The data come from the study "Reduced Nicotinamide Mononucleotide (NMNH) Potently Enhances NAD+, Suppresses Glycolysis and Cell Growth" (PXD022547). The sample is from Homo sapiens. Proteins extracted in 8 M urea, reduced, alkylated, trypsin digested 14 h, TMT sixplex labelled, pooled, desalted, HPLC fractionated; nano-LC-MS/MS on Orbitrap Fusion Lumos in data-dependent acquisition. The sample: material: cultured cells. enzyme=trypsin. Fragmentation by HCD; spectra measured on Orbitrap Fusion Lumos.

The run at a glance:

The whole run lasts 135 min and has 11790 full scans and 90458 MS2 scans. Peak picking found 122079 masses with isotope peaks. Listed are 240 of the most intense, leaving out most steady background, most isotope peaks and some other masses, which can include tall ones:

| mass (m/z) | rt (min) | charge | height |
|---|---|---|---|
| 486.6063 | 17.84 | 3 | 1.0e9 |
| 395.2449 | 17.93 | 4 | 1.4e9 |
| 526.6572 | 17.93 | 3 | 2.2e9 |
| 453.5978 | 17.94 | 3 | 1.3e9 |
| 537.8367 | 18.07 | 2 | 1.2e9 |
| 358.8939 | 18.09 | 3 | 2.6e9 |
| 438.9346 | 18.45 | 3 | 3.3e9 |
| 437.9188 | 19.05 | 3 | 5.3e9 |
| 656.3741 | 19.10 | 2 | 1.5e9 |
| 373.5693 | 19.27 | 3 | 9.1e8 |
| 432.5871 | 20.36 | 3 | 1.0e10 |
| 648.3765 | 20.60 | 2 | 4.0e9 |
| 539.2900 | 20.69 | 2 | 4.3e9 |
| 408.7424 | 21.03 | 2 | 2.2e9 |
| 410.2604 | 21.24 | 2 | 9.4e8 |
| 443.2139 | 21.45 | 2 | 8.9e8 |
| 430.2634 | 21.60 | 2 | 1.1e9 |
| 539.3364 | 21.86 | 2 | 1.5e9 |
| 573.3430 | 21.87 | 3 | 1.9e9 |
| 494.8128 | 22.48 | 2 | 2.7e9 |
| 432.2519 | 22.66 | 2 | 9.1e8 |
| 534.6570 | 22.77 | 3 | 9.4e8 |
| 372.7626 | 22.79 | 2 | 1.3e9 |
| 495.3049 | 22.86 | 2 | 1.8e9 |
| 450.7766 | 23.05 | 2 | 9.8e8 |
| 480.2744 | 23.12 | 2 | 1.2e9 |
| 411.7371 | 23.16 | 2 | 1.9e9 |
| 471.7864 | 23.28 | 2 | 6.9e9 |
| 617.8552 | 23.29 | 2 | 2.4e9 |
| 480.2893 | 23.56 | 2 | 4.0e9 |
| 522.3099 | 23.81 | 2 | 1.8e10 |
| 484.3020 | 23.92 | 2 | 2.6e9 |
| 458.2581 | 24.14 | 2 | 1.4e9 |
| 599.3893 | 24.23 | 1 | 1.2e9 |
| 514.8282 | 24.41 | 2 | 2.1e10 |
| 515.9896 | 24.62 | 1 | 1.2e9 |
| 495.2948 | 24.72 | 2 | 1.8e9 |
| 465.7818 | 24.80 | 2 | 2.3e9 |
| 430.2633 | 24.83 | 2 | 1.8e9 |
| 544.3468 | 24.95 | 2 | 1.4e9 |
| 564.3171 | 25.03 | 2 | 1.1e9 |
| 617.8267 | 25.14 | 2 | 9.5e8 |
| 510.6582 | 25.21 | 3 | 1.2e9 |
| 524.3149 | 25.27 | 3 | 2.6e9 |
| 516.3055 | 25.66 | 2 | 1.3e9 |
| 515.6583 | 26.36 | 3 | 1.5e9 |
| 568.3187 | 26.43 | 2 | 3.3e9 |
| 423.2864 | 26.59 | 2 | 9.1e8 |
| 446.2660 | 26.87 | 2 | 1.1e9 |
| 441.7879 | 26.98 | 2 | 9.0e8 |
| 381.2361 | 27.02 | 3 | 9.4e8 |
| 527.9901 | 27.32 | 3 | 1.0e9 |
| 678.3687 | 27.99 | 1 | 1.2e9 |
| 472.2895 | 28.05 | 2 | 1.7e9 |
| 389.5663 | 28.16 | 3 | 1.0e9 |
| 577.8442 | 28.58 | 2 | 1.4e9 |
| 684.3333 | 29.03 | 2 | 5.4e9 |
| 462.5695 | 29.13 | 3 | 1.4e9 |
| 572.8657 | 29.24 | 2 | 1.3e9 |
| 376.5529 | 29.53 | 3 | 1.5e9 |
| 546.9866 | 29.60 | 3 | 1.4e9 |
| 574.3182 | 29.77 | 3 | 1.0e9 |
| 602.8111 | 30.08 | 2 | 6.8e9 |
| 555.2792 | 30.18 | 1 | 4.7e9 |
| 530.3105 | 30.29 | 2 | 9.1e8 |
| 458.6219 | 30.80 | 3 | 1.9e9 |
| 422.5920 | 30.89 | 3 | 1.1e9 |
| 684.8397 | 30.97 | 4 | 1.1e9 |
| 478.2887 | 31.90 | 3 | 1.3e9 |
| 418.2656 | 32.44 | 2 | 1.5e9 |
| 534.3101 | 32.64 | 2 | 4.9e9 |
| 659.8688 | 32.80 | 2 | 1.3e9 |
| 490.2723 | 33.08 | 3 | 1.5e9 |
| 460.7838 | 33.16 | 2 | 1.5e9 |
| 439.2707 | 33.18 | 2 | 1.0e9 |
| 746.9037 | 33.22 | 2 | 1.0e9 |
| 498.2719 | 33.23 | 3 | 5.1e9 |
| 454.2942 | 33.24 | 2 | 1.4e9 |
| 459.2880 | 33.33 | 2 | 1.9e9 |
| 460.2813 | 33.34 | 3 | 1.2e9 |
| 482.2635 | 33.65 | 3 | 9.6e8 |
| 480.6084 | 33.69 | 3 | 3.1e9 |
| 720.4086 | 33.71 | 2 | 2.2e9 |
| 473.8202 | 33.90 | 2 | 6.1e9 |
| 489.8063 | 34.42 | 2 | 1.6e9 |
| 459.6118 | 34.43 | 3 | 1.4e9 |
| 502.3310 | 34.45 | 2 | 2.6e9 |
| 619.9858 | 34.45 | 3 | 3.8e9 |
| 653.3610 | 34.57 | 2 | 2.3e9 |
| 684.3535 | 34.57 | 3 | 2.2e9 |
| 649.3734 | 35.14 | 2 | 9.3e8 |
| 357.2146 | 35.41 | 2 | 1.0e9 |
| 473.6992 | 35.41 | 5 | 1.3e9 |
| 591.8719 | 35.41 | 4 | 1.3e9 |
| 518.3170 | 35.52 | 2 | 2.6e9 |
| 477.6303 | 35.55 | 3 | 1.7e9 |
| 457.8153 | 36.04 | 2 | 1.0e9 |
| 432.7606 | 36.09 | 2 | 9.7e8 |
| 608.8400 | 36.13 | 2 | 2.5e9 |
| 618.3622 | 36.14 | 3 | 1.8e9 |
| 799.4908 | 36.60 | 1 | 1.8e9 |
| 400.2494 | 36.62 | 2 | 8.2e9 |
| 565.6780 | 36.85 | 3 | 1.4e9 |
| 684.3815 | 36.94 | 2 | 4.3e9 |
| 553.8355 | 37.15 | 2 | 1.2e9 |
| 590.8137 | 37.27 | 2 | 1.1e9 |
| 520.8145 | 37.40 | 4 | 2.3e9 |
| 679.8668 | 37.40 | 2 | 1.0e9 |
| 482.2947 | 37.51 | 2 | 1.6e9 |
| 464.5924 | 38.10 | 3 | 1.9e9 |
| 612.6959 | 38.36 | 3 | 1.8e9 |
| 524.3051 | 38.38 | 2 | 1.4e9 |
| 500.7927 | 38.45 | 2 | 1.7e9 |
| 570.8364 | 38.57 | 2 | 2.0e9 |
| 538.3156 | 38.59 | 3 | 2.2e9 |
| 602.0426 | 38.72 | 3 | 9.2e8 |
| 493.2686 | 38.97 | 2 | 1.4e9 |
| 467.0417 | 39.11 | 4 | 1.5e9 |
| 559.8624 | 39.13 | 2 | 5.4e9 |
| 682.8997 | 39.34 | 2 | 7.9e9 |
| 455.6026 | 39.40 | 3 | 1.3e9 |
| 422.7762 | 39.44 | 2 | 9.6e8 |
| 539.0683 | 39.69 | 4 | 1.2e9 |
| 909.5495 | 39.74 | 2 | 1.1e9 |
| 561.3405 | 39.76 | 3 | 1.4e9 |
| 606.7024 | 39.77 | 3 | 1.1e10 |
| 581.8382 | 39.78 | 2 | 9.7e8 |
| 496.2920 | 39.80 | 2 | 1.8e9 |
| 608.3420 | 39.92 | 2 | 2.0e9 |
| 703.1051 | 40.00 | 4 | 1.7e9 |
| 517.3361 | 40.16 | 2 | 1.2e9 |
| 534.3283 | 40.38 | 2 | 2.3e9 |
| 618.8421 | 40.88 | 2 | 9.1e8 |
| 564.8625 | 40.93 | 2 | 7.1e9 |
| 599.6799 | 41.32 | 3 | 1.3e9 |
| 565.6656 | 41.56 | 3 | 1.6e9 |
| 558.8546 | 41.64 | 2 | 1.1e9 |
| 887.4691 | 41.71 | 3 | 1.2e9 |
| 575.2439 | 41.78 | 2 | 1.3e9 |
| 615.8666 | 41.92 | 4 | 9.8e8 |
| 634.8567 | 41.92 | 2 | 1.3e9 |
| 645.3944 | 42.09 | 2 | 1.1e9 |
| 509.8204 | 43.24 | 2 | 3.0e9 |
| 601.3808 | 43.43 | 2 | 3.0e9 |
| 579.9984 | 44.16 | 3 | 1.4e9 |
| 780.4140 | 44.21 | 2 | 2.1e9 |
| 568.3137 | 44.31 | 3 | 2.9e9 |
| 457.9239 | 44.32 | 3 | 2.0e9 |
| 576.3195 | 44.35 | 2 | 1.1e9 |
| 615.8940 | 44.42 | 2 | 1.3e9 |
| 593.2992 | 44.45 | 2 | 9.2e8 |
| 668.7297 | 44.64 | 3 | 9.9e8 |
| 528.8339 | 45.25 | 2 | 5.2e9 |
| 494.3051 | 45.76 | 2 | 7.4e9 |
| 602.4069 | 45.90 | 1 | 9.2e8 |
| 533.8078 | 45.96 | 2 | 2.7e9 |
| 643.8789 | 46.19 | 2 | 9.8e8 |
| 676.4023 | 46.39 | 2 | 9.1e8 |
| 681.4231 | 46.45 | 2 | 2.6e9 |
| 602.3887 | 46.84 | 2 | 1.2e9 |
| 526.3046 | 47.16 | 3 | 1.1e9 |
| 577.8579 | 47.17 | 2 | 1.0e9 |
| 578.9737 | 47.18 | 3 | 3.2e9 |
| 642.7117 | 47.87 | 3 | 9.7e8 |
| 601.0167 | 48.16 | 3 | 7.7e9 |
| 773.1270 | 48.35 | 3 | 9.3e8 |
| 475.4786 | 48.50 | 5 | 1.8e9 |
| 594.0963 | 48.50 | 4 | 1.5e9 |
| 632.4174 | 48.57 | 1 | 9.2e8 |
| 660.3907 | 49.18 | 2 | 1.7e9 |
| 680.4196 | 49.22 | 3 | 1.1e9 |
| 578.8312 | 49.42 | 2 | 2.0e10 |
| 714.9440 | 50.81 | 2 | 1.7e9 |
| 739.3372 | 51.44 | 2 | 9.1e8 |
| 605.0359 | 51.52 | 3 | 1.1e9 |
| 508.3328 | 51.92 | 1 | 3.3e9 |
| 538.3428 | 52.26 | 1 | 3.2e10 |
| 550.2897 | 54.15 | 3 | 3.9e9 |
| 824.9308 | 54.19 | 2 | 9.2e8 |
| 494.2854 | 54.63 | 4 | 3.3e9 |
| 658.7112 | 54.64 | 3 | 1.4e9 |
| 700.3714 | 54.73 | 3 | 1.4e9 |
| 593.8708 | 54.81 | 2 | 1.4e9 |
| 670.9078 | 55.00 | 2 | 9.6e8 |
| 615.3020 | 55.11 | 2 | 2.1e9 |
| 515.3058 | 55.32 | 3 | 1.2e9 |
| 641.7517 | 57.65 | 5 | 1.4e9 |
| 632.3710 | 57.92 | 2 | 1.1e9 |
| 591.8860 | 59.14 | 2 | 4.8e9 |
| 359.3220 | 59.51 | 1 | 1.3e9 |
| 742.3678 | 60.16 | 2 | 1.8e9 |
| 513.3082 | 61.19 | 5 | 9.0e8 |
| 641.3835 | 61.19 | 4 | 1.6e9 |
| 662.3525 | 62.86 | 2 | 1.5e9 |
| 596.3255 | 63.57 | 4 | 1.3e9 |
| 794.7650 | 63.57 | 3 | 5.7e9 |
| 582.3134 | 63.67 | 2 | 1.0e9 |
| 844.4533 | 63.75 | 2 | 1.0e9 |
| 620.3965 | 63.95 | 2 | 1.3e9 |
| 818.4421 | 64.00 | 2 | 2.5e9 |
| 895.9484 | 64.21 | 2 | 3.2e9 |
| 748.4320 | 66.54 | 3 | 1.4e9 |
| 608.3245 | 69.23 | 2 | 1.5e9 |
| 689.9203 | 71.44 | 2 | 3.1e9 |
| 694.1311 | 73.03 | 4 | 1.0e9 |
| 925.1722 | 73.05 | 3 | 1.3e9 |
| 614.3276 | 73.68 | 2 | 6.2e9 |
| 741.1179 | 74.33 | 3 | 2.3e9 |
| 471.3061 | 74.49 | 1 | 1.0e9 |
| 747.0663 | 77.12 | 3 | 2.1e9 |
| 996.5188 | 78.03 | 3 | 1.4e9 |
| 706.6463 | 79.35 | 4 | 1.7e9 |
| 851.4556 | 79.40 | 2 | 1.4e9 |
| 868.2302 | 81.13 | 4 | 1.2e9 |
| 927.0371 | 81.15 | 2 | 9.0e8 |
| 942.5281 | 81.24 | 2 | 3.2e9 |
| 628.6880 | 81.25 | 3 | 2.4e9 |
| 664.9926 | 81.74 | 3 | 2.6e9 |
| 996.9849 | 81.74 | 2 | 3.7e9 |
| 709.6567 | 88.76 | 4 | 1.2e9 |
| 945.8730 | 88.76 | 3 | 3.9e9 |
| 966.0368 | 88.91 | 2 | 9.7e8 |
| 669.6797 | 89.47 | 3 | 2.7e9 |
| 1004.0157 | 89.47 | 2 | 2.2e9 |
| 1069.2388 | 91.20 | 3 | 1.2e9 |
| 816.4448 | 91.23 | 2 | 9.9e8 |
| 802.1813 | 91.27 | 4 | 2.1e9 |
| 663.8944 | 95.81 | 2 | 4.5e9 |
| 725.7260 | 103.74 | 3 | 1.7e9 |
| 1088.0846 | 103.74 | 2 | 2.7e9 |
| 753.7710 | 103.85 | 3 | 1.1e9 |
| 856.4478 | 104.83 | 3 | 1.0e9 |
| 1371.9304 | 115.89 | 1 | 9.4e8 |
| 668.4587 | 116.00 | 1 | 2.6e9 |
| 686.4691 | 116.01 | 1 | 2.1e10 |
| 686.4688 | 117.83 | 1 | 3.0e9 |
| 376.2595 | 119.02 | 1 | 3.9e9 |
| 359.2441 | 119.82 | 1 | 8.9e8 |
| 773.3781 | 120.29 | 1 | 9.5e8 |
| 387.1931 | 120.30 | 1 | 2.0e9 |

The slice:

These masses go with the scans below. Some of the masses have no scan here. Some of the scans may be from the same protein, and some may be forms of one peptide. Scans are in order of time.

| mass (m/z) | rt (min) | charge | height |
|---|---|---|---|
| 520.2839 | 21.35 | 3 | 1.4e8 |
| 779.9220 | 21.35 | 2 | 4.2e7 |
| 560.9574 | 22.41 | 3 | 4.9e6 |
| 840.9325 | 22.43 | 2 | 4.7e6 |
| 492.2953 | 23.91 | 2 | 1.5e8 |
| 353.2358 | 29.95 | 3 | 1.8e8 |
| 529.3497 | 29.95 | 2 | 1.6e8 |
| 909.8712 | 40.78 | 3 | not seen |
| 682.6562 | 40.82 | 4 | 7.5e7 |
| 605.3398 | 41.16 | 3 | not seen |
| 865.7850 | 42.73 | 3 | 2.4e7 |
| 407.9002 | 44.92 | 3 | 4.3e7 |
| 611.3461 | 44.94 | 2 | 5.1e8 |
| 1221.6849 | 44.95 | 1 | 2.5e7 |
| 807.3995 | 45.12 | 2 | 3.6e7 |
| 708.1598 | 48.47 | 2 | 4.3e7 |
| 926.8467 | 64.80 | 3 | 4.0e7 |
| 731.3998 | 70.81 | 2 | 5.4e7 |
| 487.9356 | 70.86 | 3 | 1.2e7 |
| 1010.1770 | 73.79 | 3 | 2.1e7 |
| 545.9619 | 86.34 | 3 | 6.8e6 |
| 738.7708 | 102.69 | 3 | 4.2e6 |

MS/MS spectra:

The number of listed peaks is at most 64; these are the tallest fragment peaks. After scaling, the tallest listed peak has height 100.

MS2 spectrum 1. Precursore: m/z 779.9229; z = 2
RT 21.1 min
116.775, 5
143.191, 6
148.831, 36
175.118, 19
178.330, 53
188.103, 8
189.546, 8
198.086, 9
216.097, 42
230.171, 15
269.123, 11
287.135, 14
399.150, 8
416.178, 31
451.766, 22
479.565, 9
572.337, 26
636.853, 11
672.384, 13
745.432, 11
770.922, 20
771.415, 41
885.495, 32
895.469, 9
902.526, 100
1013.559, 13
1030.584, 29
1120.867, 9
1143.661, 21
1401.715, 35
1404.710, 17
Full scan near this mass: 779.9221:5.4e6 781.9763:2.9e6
Fragment assignments:
- y1, 175.118
- y6, 902.526
- y6++, 451.766
- y7, 1030.584
- y8, 1143.661
- y8++, 572.337
- y9++, 636.853
- y10++, 672.384
- b2, 216.097
- b3, 287.135
- b4, 416.178
- y6-NH3, 885.495
- y7-NH3, 1013.559
- b2-H2O, 198.086
- b3-H2O, 269.123
- b4-NH3, 399.150
- a2, 188.103
- parent-H2O++, 770.922
- parent-NH3++, 771.415
- cleaved tag, 230.171
Top candidate: NTAELQPESGK[TMT6plex]R
Estimated probability: 0.99
Lower-ranked matches: n/a
From: Protein phosphatase 1G (PPM1G, O15355)

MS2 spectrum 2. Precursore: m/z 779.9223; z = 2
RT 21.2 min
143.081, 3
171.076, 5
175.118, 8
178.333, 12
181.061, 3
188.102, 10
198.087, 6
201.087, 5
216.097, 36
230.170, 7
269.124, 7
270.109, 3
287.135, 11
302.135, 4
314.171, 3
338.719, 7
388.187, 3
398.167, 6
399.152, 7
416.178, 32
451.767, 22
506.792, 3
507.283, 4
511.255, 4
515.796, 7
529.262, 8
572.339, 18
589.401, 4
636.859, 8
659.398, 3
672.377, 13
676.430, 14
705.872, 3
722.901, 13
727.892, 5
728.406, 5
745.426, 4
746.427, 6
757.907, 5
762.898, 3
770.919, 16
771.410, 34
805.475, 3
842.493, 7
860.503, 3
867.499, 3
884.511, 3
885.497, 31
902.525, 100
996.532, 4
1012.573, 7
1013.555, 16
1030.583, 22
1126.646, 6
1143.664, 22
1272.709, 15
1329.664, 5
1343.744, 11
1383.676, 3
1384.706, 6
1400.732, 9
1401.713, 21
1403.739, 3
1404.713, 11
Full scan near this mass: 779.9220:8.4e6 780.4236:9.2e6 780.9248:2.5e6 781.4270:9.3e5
The same precursor as scan 1 and at about the same time. The peaks in common include scan 1's y1, y6, y6++, y7, y8, y8++, y9++ and y10++.
Fragment assignments:
- y1, 175.118
- y3, 589.401
- y4, 676.430
- y5, 805.475
- y6, 902.525
- y6++, 451.767
- y7, 1030.583
- y7++, 515.796
- y8, 1143.664
- y8++, 572.339
- y9, 1272.709
- y9++, 636.859
- y10, 1343.744
- y10++, 672.377
- y11++, 722.901
- b2, 216.097
- b3, 287.135
- b4, 416.178
- b5, 529.262
- y4-NH3, 659.398
- y6-H2O, 884.511
- y6-NH3, 885.497
- y7-H2O, 1012.573
- y7-NH3, 1013.555
- y7-H2O++, 506.792
- y7-NH3++, 507.283
- y8-NH3, 1126.646
- b2-H2O, 198.087
- b3-H2O, 269.124
- b3-NH3, 270.109
- b4-H2O, 398.167
- b4-NH3, 399.152
- b5-H2O, 511.255
- a2, 188.102
- parent-H2O++, 770.919
- parent-NH3++, 771.410
- internal AE, 201.087
- internal TAE, 302.135
- internal AEL, 314.171
- cleaved tag, 230.170
Top candidate: NTAELQPESGK[TMT6plex]R
Estimated probability: 0.99
Lower-ranked matches: n/a
From: Protein phosphatase 1G (PPM1G, O15355)

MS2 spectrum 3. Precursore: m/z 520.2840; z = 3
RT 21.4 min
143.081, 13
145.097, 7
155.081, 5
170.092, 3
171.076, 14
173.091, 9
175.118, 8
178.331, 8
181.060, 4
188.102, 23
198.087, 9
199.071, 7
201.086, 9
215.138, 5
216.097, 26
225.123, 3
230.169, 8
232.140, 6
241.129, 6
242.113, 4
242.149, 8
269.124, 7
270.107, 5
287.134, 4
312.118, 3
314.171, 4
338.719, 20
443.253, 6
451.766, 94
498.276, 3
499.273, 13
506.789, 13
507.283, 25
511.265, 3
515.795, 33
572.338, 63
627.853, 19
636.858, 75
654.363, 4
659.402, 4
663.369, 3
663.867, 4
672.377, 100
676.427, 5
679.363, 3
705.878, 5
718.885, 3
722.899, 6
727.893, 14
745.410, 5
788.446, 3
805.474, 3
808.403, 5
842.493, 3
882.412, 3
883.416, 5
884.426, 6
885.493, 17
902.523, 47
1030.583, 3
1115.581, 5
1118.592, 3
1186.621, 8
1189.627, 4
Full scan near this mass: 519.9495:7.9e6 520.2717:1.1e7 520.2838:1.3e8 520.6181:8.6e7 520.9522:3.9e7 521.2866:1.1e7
Same neutral mass as scan 2, at another charge and at about the same time. Shared peaks include that scan's y6, y6++, y7, y7++, y8++, y9++, y10++ and y11++.
Fragment assignments:
- y1, 175.118
- y4, 676.427
- y4++, 338.719
- y5, 805.474
- y6, 902.523
- y6++, 451.766
- y7, 1030.583
- y7++, 515.795
- y8++, 572.338
- y9++, 636.858
- y10++, 672.377
- y11++, 722.899
- b2, 216.097
- b3, 287.134
- b8, 883.416
- y4-NH3, 659.402
- y5-NH3, 788.446
- y6-NH3, 885.493
- y6-NH3++, 443.253
- y7-H2O++, 506.789
- y7-NH3++, 507.283
- y9-H2O++, 627.853
- y10-H2O++, 663.369
- y10-NH3++, 663.867
- b2-H2O, 198.087
- b2-NH3, 199.071
- b3-H2O, 269.124
- b3-NH3, 270.107
- a2, 188.102
- internal TA-CO, 145.097
- internal TA-H2O, 155.081
- internal TA, 173.091
- internal AE, 201.086
- internal LQ, 242.149
- internal AEL, 314.171
- cleaved tag, 230.169
Top candidate: NTAELQPESGK[TMT6plex]R
Estimated probability: 0.99
Lower-ranked matches: n/a
From: Protein phosphatase 1G (PPM1G, O15355)

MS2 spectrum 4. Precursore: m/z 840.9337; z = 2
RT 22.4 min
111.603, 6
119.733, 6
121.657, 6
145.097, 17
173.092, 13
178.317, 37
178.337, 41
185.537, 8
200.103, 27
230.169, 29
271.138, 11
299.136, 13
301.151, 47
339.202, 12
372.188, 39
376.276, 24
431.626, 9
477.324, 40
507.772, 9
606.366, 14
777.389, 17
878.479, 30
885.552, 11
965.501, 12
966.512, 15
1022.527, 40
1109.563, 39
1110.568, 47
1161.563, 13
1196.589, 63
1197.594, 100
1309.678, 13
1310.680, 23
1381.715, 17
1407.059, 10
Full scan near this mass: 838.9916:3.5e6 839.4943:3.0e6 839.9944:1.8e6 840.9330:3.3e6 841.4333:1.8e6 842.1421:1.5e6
Fragment assignments:
- y1, 376.276
- y2, 477.324
- y3, 606.366
- y6, 878.479
- y7, 965.501
- y8, 1022.527
- y9, 1109.563
- y10, 1196.589
- y11, 1309.678
- b2, 173.092
- b3, 301.151
- b4, 372.188
- a2, 145.097
- internal AQ, 200.103
- internal AQA, 271.138
- cleaved tag, 230.169
- y9 isotope, 1110.568
Top candidate: TAQALSSGSGSQETK[TMT6plex]
Estimated probability: 0.99
Lower-ranked matches: n/a
From: Serine/threonine-protein kinase OSR1 (OXSR1, O95747)

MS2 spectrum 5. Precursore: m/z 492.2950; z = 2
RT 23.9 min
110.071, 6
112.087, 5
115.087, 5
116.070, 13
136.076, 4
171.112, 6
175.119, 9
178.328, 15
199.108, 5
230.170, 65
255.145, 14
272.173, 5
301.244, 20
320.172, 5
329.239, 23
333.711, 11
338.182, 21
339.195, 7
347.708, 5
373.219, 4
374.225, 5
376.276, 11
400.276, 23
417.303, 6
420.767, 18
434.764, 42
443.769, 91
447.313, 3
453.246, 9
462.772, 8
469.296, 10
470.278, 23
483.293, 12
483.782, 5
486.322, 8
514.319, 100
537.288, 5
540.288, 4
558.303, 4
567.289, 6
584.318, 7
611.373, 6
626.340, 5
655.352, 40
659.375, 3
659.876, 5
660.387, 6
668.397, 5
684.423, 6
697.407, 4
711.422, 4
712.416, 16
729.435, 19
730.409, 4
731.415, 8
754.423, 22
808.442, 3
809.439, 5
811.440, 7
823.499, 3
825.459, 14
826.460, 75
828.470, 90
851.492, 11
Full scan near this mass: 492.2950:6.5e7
Fragment assignments:
- y1, 175.119
- y2, 272.173
- y3, 373.219
- y7, 655.352
- b1, 329.239
- b4, 514.319
- b5, 611.373
- b6, 712.416
- y2-NH3, 255.145
- y4-NH3, 453.246
- a1, 301.244
- a4, 486.322
- a6, 684.423
- parent-H2O++, 483.293
- parent-NH3++, 483.782
- imm R-NH3, 112.087
- cleaved tag, 230.170
Top candidate: [TMT6plex]-VGGAPTPR
Estimated probability: 0.98
Lower-ranked matches: n/a
From: Homeobox protein DBX2 (DBX2, Q6ZNG2)

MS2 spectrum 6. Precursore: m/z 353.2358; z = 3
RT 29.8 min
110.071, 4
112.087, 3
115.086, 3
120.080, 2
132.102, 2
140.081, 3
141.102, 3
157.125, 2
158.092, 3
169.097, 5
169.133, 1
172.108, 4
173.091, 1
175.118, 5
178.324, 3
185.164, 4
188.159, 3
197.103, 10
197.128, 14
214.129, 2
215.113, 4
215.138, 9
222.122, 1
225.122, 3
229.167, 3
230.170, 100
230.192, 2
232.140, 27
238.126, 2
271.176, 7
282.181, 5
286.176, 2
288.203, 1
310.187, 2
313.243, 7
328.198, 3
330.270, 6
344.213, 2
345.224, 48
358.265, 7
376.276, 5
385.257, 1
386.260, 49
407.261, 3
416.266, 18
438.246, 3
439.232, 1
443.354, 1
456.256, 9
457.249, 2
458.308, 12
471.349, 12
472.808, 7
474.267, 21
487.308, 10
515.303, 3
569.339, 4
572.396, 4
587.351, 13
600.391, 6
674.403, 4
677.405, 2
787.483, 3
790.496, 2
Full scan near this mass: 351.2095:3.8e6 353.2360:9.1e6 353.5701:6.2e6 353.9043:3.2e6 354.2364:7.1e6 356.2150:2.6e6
Fragment assignments:
- y1, 132.102
- y2, 288.203
- y3, 345.224
- y4, 458.308
- y5, 587.351
- y6++, 472.808
- b2, 471.349
- b3, 600.391
- y2-NH3, 271.176
- y3-NH3, 328.198
- y5-H2O, 569.339
- a2, 443.354
- a3, 572.396
- internal EIGR, 456.256
- imm R-NH3, 112.087
- cleaved tag, 230.170
Top candidate: LK[TMT6plex]EIGRI
Estimated probability: 0.95
Lower-ranked matches: n/a
From: Electron transfer flavoprotein subunit beta (ETFB, P38117) (or a close relative)

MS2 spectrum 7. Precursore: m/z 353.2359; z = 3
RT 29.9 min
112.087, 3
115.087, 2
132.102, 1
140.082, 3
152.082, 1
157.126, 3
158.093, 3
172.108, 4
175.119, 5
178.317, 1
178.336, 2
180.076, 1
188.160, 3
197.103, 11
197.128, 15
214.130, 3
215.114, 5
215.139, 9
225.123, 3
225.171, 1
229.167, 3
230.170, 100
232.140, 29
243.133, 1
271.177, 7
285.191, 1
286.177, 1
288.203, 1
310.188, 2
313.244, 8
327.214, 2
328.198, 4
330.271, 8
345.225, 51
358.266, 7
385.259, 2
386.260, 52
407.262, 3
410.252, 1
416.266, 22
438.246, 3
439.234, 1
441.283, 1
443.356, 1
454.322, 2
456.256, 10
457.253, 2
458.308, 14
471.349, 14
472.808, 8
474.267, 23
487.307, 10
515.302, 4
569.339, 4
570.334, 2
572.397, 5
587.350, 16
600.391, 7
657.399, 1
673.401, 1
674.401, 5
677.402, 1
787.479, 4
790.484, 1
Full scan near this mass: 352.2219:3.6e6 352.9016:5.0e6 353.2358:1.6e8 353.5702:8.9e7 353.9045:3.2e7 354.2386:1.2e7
The same precursor as scan 6 and at about the same time. Shared peaks include scan 6's b2, b3, y1, y2, y3, y4, y5 and y6++.
Fragment assignments:
- y1, 132.102
- y2, 288.203
- y3, 345.225
- y4, 458.308
- y5, 587.350
- y6++, 472.808
- b2, 471.349
- b3, 600.391
- y2-NH3, 271.177
- y3-H2O, 327.214
- y3-NH3, 328.198
- y4-NH3, 441.283
- y5-H2O, 569.339
- b2-NH3, 454.322
- a2, 443.356
- a3, 572.397
- internal EIGR, 456.256
- imm R-NH3, 112.087
- cleaved tag, 230.170
Top candidate: LK[TMT6plex]EIGRI
Estimated probability: 0.95
Lower-ranked matches: n/a
From: Electron transfer flavoprotein subunit beta (ETFB, P38117) (or a close relative)

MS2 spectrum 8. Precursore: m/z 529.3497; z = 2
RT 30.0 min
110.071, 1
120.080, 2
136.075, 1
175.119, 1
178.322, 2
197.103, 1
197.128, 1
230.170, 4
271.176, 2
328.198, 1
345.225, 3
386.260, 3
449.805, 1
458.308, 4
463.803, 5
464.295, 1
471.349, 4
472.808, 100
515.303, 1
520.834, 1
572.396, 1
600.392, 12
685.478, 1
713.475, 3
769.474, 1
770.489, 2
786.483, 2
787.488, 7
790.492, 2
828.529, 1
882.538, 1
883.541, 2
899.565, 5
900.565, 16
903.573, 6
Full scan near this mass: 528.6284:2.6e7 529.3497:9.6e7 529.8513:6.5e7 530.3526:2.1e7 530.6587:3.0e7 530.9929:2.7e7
Same neutral mass as scan 6, in a different charge state and at about the same time. The peaks in common include scan 6's b2, b3, y3, y4 and y6++.
Fragment assignments:
- y3, 345.225
- y4, 458.308
- y6++, 472.808
- b2, 471.349
- b3, 600.392
- b4, 713.475
- b5, 770.489
- b6++, 463.803
- y2-NH3, 271.176
- y3-NH3, 328.198
- y6-NH3++, 464.295
- a3, 572.396
- a4, 685.478
- parent-NH3++, 520.834
- cleaved tag, 230.170
Top candidate: LK[TMT6plex]EIGRI
Estimated probability: 0.95
Lower-ranked matches: n/a
From: Electron transfer flavoprotein subunit beta (ETFB, P38117) (or a close relative)

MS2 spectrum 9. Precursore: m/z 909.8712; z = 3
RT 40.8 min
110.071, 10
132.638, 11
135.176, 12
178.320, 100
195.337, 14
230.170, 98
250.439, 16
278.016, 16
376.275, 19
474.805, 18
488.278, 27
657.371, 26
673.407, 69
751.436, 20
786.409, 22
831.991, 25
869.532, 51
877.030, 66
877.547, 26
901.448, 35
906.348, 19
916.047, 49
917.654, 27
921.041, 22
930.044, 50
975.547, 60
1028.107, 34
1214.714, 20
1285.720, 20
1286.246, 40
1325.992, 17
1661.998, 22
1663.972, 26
Fragment assignments:
- y1, 376.275
- y4, 673.407
- y6, 869.532
- y13++, 877.030
- b5, 975.547
- b5++, 488.278
- b9++, 657.371
- b12++, 930.044
- b14++, 1028.107
- b12-H2O++, 921.041
- cleaved tag, 230.170
Top candidate: [TMT6plex]-K[TMT6plex]EGSDGPLATSK[TMT6plex]PVPAEK[TMT6plex]
Estimated probability: 0.90
Lower-ranked matches: n/a
From: Signal recognition particle receptor subunit alpha (SRPRA, P08240)

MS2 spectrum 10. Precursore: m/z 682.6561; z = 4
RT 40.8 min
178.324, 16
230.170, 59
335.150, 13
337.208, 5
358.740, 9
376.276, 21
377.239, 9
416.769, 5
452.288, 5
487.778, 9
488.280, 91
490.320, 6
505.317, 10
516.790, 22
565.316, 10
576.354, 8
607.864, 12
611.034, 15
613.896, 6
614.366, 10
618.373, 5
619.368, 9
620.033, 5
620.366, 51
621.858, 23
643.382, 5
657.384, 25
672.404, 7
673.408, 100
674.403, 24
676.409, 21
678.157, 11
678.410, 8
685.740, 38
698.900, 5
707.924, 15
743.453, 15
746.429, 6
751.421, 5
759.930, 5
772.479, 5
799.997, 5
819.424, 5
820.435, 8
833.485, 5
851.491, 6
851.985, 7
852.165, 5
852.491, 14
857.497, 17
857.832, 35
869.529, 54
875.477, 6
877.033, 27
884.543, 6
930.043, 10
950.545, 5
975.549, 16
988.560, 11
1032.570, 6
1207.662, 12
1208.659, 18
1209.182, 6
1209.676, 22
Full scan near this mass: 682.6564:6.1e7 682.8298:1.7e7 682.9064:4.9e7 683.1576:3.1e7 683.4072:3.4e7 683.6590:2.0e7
The same neutral mass as scan 9, at another charge and at about the same time. Shared peaks include scan 9's b5, b5++, b9++, b12++, y1, y4, y6 and y13++.
Fragment assignments:
- y1, 376.276
- y2, 505.317
- y3, 576.354
- y4, 673.408
- y4++, 337.208
- y5, 772.479
- y6, 869.529
- y7++, 613.896
- y10++, 743.453
- y11++, 799.997
- y13++, 877.033
- b2++, 358.740
- b5, 975.549
- b5++, 488.280
- b6, 1032.570
- b6++, 516.790
- b7++, 565.316
- b8++, 621.858
- b9++, 657.384
- b11++, 751.421
- b12++, 930.043
- b12+++, 620.366
- b14+++, 685.740
- b10-H2O++, 698.900
- parent-H2O++++, 678.157
- cleaved tag, 230.170
- parent-H2O++++ isotope, 678.410
Top candidate: [TMT6plex]-K[TMT6plex]EGSDGPLATSK[TMT6plex]PVPAEK[TMT6plex]
Estimated probability: 0.99
Lower-ranked matches: n/a
From: Signal recognition particle receptor subunit alpha (SRPRA, P08240)

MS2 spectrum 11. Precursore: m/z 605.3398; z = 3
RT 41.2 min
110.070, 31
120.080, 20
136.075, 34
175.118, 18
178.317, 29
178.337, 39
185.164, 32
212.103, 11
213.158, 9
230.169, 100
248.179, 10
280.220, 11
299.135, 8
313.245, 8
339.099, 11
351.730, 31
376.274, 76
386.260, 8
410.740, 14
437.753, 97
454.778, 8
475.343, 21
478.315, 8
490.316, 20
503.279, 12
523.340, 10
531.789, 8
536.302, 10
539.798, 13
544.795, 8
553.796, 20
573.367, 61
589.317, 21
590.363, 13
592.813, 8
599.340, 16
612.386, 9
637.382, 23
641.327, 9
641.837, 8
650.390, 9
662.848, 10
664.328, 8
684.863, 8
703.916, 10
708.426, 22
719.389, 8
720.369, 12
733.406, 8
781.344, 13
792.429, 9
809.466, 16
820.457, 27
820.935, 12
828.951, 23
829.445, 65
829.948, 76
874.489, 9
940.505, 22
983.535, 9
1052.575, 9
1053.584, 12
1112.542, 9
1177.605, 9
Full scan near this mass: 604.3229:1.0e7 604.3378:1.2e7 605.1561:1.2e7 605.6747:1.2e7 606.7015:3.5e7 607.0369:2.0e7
Fragment assignments:
- y1, 376.274
- y2, 490.316
- y3, 637.382
- y4, 708.426
- y5, 809.466
- y6, 940.505
- y8, 1112.542
- b2++, 351.730
- b4, 874.489
- b4++, 437.753
- b6++, 553.796
- b7++, 589.317
- b8++, 662.848
- b6-H2O++, 544.795
- parent-H2O+++, 599.340
- imm F, 120.080
- cleaved tag, 230.169
Top candidate: [TMT6plex]-K[TMT6plex]DGDMTAFNK[TMT6plex]
Estimated probability: 0.99
Lower-ranked matches: n/a
From: Eukaryotic translation initiation factor 4E transporter (EIF4ENIF1, Q9NRA8)

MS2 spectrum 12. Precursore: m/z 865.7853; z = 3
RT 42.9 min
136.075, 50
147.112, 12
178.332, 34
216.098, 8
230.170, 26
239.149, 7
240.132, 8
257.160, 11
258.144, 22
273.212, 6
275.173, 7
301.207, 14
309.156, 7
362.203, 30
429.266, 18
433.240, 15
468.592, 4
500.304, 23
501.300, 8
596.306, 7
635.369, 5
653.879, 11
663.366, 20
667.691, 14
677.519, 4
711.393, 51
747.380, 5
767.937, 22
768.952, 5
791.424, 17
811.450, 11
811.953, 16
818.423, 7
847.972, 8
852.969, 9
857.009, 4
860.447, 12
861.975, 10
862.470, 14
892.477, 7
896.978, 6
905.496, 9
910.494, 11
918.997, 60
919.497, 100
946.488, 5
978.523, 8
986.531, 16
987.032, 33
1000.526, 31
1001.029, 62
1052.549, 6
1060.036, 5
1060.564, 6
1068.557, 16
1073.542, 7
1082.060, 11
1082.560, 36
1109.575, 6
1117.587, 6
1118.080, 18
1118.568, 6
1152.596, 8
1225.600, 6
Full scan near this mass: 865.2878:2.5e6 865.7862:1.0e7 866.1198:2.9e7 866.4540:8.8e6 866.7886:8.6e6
Fragment assignments: none
Top candidate: unidentified

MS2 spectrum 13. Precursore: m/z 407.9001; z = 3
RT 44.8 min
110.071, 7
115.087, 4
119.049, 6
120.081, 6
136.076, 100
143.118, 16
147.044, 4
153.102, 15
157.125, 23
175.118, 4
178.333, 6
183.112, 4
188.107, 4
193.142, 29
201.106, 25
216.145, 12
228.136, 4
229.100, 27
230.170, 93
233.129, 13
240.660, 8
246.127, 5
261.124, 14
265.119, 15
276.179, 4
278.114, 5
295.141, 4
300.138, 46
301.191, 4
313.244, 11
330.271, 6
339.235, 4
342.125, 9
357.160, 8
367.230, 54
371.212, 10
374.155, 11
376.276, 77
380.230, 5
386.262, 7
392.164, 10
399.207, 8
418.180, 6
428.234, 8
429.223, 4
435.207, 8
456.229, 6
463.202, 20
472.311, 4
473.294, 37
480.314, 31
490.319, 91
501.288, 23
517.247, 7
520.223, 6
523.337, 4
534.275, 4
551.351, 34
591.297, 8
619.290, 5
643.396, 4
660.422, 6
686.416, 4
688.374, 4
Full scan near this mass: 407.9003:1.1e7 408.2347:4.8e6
Fragment assignments:
- y1, 376.276
- y2, 490.319
- y4, 660.422
- b2, 261.124
- b3, 392.164
- b4, 463.202
- b6, 619.290
- y2-H2O, 472.311
- y2-NH3, 473.294
- y4-NH3, 643.396
- b3-H2O, 374.155
- a2, 233.129
- a4, 435.207
- a6, 591.297
- internal AVG, 228.136
- internal PMA, 300.138
- internal PMAV, 399.207
- internal PMAVG, 456.229
- imm Y, 136.076
- cleaved tag, 230.170
Top candidate: YPMAVGLNK[TMT6plex]
Estimated probability: 0.99
Lower-ranked matches: n/a
From: Large ribosomal subunit protein eL36 (RPL36, Q9Y3U8)

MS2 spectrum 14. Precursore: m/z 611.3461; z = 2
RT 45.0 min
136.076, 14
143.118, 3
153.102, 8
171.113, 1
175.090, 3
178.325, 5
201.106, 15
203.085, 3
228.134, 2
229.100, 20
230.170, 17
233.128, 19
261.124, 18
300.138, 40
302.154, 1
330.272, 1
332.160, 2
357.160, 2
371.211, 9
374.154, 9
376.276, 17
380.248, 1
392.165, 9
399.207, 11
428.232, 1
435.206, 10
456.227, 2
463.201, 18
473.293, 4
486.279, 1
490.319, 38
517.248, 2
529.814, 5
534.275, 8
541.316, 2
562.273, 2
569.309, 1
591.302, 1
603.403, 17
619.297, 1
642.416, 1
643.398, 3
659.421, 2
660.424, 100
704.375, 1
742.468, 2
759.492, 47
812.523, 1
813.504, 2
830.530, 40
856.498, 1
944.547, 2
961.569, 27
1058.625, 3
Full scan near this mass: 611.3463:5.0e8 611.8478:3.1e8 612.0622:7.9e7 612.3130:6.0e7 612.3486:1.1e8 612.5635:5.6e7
The same neutral mass as scan 13, in a different charge state and at about the same time. Recurring here: that scan's b2, b3, b4, b6, y1, y2 and y4.
Fragment assignments:
- y1, 376.276
- y2, 490.319
- y3, 603.403
- y4, 660.424
- y5, 759.492
- y5++, 380.248
- y6, 830.530
- y7, 961.569
- y8, 1058.625
- y8++, 529.814
- b2, 261.124
- b3, 392.165
- b4, 463.201
- b5, 562.273
- b6, 619.297
- y2-NH3, 473.293
- y4-H2O, 642.416
- y4-NH3, 643.398
- y5-NH3, 742.468
- y6-NH3, 813.504
- y7-NH3, 944.547
- b3-H2O, 374.154
- a2, 233.128
- a4, 435.206
- a5, 534.275
- internal AV-CO, 143.118
- internal AV, 171.113
- internal MA-CO, 175.090
- internal PM-CO, 201.106
- internal MA, 203.085
- internal LN, 228.134
- internal PM, 229.100
- internal PMA, 300.138
- internal MAV, 302.154
- internal PMAV, 399.207
- internal PMAVG, 456.227
- internal PMAVGL, 569.309
- imm Y, 136.076
- cleaved tag, 230.170
Top candidate: YPMAVGLNK[TMT6plex]
Estimated probability: 0.99
Lower-ranked matches: n/a
From: Large ribosomal subunit protein eL36 (RPL36, Q9Y3U8)

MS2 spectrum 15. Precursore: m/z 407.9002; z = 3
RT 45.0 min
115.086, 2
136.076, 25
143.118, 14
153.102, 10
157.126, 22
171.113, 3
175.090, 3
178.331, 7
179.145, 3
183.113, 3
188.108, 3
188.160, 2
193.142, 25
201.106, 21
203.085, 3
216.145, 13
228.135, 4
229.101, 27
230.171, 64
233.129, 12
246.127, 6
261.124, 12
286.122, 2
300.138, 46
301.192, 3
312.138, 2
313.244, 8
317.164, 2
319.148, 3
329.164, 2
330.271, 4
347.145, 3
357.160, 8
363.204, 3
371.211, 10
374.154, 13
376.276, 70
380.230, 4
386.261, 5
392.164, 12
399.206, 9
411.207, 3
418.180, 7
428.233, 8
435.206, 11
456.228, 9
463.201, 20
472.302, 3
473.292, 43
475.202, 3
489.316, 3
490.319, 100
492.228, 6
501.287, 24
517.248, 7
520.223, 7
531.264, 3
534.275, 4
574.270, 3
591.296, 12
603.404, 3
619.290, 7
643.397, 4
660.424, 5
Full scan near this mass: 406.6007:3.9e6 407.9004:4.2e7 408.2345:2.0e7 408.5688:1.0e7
Same precursor as scan 13 and at about the same time. Shared peaks include that scan's b2, b3, b4, b6, y1, y2 and y4.
Fragment assignments:
- y1, 376.276
- y2, 490.319
- y3, 603.404
- y4, 660.424
- b2, 261.124
- b3, 392.164
- b4, 463.201
- b6, 619.290
- y2-NH3, 473.292
- y4-NH3, 643.397
- b3-H2O, 374.154
- a2, 233.129
- a4, 435.206
- a6, 591.296
- internal AV-CO, 143.118
- internal AV, 171.113
- internal MA-CO, 175.090
- internal PM-CO, 201.106
- internal MA, 203.085
- internal LN, 228.135
- internal PM, 229.101
- internal PMA, 300.138
- internal PMAV, 399.206
- internal PMAVG, 456.228
- imm Y, 136.076
- cleaved tag, 230.171
Top candidate: YPMAVGLNK[TMT6plex]
Estimated probability: 0.99
Lower-ranked matches: n/a
From: Large ribosomal subunit protein eL36 (RPL36, Q9Y3U8)

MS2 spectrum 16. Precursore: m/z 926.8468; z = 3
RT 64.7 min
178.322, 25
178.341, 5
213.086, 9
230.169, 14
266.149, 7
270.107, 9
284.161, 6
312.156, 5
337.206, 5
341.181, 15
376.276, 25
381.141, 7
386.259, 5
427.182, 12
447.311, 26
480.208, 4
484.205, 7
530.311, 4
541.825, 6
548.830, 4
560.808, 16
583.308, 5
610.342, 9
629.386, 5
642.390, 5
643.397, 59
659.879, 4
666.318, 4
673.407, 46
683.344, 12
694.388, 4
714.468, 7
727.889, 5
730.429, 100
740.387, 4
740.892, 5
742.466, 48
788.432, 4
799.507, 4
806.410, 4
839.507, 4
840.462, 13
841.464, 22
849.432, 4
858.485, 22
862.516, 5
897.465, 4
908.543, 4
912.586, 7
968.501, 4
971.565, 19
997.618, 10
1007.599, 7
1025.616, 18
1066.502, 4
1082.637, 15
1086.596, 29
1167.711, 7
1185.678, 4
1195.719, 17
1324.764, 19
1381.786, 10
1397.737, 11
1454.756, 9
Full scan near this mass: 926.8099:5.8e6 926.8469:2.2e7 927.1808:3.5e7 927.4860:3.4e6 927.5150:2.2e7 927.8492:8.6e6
Fragment assignments: none
Top candidate: no peptide assigned

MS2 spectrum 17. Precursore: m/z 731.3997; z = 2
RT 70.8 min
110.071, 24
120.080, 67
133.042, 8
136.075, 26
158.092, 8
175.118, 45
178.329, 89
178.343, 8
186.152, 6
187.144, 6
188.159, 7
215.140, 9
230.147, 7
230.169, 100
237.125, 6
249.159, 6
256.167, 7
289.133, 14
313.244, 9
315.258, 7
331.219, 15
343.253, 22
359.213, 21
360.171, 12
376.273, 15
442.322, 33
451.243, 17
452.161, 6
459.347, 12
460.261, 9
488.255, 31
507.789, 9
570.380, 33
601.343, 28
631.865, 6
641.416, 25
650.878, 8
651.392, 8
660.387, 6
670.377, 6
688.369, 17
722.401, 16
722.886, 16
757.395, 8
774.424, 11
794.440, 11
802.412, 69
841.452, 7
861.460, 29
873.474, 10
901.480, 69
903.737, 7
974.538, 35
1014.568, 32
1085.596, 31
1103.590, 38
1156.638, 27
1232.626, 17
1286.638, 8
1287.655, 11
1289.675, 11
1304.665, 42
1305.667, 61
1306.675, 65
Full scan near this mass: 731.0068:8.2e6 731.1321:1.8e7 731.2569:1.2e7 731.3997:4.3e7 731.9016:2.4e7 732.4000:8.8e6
Fragment assignments:
- y1, 175.118
- y6, 660.387
- y7, 774.424
- y8, 861.460
- y9, 974.538
- y10, 1103.590
- b1, 359.213
- b2, 488.255
- b3, 601.343
- b4, 688.369
- b5, 802.412
- b6, 901.480
- b7, 1014.568
- b8, 1085.596
- b9, 1156.638
- y1-NH3, 158.092
- y2-NH3, 289.133
- y3-NH3, 360.171
- y7-NH3, 757.395
- a1, 331.219
- a2, 460.261
- parent-H2O++, 722.401
- parent-NH3++, 722.886
- internal LAA, 256.167
- cleaved tag, 230.169
Top candidate: [TMT6plex]-EELSNVLAAMR
Estimated probability: 0.99
Lower-ranked matches: n/a
From: Large ribosomal subunit protein eL36 (RPL36, Q9Y3U8)

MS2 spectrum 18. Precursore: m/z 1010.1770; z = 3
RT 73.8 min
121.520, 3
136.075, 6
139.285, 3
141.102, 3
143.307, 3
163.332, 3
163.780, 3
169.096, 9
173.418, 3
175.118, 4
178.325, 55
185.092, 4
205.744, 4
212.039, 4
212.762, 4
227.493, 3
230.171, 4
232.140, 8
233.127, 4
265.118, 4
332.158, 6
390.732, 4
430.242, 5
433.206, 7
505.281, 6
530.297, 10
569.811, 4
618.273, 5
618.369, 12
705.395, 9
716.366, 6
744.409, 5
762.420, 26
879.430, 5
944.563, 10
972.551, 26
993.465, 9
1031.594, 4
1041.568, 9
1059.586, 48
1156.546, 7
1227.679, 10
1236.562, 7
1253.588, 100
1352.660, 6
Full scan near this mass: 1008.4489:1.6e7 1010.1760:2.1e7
Fragment assignments:
- y1, 175.118
- y2, 232.140
- y6, 716.366
- y7, 879.430
- y8, 993.465
- y9, 1156.546
- y10, 1253.588
- y11, 1352.660
- b3, 505.281
- b4, 618.369
- b5, 705.395
- b6, 762.420
- b8, 972.551
- b9, 1059.586
- b11, 1227.679
- y10-NH3, 1236.562
- b6-H2O, 744.409
- b9-H2O, 1041.568
- a8, 944.563
- a9, 1031.594
- internal PA-CO, 141.102
- internal PA, 169.096
- internal SP, 185.092
- internal YT, 265.118
- internal PAY, 332.158
- internal PAYT, 433.206
- imm Y, 136.075
- cleaved tag, 230.171
Top candidate: [TMT6plex]-TSSISGPLSPAYTGQVPYNYNQLEGR
Estimated probability: 0.99
Lower-ranked matches: n/a
From: Isoform 2 of Spectrin beta chain, non-erythrocytic 1 (SPTBN1, Q01082-3)

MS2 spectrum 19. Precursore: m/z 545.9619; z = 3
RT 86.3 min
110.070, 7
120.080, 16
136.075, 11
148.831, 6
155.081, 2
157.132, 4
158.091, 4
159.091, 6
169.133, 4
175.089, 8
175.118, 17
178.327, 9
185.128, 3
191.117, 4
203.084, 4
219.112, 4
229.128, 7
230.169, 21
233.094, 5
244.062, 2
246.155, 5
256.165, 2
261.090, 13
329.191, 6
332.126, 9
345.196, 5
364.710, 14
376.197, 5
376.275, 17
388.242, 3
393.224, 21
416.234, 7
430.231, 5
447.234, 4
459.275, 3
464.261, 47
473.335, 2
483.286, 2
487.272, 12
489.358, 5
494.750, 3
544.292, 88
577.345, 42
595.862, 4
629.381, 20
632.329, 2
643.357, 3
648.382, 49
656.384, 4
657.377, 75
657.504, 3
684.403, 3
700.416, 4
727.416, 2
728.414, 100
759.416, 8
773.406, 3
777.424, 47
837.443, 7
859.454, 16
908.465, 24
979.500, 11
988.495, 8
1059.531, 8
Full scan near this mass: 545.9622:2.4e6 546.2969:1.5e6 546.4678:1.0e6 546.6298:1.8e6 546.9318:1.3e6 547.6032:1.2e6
Fragment assignments:
- y1, 175.118
- y2, 246.155
- y3, 393.224
- y4, 464.261
- y5, 577.345
- y6, 648.382
- y7, 777.424
- y8, 908.465
- y9, 979.500
- b1, 345.196
- b2, 416.234
- b3, 487.272
- b4, 544.292
- b5, 657.377
- b6, 728.414
- b7, 859.454
- b8, 988.495
- b9, 1059.531
- y1-NH3, 158.091
- y2-NH3, 229.128
- y3-NH3, 376.197
- y4-NH3, 447.234
- y7-H2O, 759.416
- a2, 388.242
- a3, 459.275
- a5, 629.381
- a6, 700.416
- internal IA-CO, 157.132
- internal AM-CO, 175.089
- internal IA, 185.128
- internal AF-CO, 191.117
- internal AM, 203.084
- internal AF, 219.112
- internal ME-CO, 233.094
- internal AIA, 256.165
- internal ME, 261.090
- internal AME, 332.126
- imm F, 120.080
- cleaved tag, 230.169
Top candidate: [TMT6plex]-DAAGIAMEAIAFAR
Estimated probability: 0.99
Lower-ranked matches: n/a
From: Signal recognition particle receptor subunit alpha (SRPRA, P08240)

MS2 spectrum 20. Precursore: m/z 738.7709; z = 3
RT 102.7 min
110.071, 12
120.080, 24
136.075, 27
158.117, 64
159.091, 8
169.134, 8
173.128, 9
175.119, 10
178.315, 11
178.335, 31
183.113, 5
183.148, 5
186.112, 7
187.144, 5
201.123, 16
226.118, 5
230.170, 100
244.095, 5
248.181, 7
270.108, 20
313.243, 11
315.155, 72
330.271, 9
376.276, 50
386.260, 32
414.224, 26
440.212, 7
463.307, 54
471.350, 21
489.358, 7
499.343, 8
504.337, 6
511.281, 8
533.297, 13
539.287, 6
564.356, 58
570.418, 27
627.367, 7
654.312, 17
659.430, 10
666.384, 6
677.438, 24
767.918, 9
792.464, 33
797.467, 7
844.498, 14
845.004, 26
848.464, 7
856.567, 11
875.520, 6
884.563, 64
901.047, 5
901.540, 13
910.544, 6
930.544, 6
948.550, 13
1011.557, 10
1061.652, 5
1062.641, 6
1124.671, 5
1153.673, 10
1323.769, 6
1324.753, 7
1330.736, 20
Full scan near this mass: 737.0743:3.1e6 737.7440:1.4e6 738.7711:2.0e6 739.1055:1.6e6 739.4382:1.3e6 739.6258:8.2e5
Fragment assignments:
- y1, 376.276
- y2, 463.307
- y3, 564.356
- y4, 677.438
- y5, 792.464
- y7, 948.550
- y11, 1330.736
- b5, 884.563
- b8, 1153.673
- b10, 1323.769
- y4-H2O, 659.430
- y7-H2O, 930.544
- a5, 856.567
- internal PGD, 270.108
- internal PGDLG, 440.212
- cleaved tag, 230.170
Top candidate: [TMT6plex]-IEVIK[Lactyl]PGDLGVDLTSK[TMT6plex]
Estimated probability: 0.75
Lower-ranked matches: something unlisted (confidence 0.25)
From: Electron transfer flavoprotein subunit beta (ETFB, P38117), if the peptide is right

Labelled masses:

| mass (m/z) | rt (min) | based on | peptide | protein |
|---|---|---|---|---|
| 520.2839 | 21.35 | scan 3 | NTAELQPESGK[TMT6plex]R | PPM1G |
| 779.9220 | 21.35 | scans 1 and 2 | NTAELQPESGK[TMT6plex]R | PPM1G |
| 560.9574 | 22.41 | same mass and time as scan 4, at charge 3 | TAQALSSGSGSQETK[TMT6plex] | OXSR1 |
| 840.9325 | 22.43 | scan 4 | TAQALSSGSGSQETK[TMT6plex] | OXSR1 |
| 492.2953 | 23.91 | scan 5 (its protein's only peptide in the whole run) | [TMT6plex]-VGGAPTPR | DBX2 (rests on one peptide) |
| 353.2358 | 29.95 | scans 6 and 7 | LK[TMT6plex]EIGRI | ETFB (or a close relative) |
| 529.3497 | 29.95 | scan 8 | LK[TMT6plex]EIGRI | ETFB (or a close relative) |
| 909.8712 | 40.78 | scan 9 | [TMT6plex]-K[TMT6plex]EGSDGPLATSK[TMT6plex]PVPAEK[TMT6plex] | SRPRA |
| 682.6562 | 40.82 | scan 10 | [TMT6plex]-K[TMT6plex]EGSDGPLATSK[TMT6plex]PVPAEK[TMT6plex] | SRPRA |
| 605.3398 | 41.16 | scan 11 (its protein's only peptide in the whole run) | [TMT6plex]-K[TMT6plex]DGDMTAFNK[TMT6plex] | EIF4ENIF1 (rests on one peptide) |
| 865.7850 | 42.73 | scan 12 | unlabelled | - |
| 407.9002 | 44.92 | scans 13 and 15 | YPMAVGLNK[TMT6plex] | RPL36 |
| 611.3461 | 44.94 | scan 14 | YPMAVGLNK[TMT6plex] | RPL36 |
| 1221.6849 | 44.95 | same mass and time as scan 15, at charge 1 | YPMAVGLNK[TMT6plex] | RPL36 |
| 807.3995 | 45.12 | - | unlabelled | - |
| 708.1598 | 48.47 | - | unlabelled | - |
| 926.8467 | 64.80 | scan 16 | unlabelled | - |
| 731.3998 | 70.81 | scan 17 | [TMT6plex]-EELSNVLAAMR | RPL36 |
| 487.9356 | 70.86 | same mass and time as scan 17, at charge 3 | [TMT6plex]-EELSNVLAAMR | RPL36 |
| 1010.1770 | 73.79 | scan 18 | [TMT6plex]-TSSISGPLSPAYTGQVPYNYNQLEGR | SPTBN1 |
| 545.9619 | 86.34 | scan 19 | [TMT6plex]-DAAGIAMEAIAFAR | SRPRA |
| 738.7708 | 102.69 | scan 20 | [TMT6plex]-IEVIK[Lactyl]PGDLGVDLTSK[TMT6plex] (uncertain) | ETFB, if the peptide is right |

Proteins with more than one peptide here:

- Scans 9, 10 and 19: 2 peptides of Signal recognition particle receptor subunit alpha (SRPRA, P08240). These scans cover residues 174-191 and 497-510 of its 638 residues.
- Scans 13, 14, 15 and 17: 2 peptides of Large ribosomal subunit protein eL36 (RPL36, Q9Y3U8). These scans cover residues 5-13 and 88-98 of its 105 residues.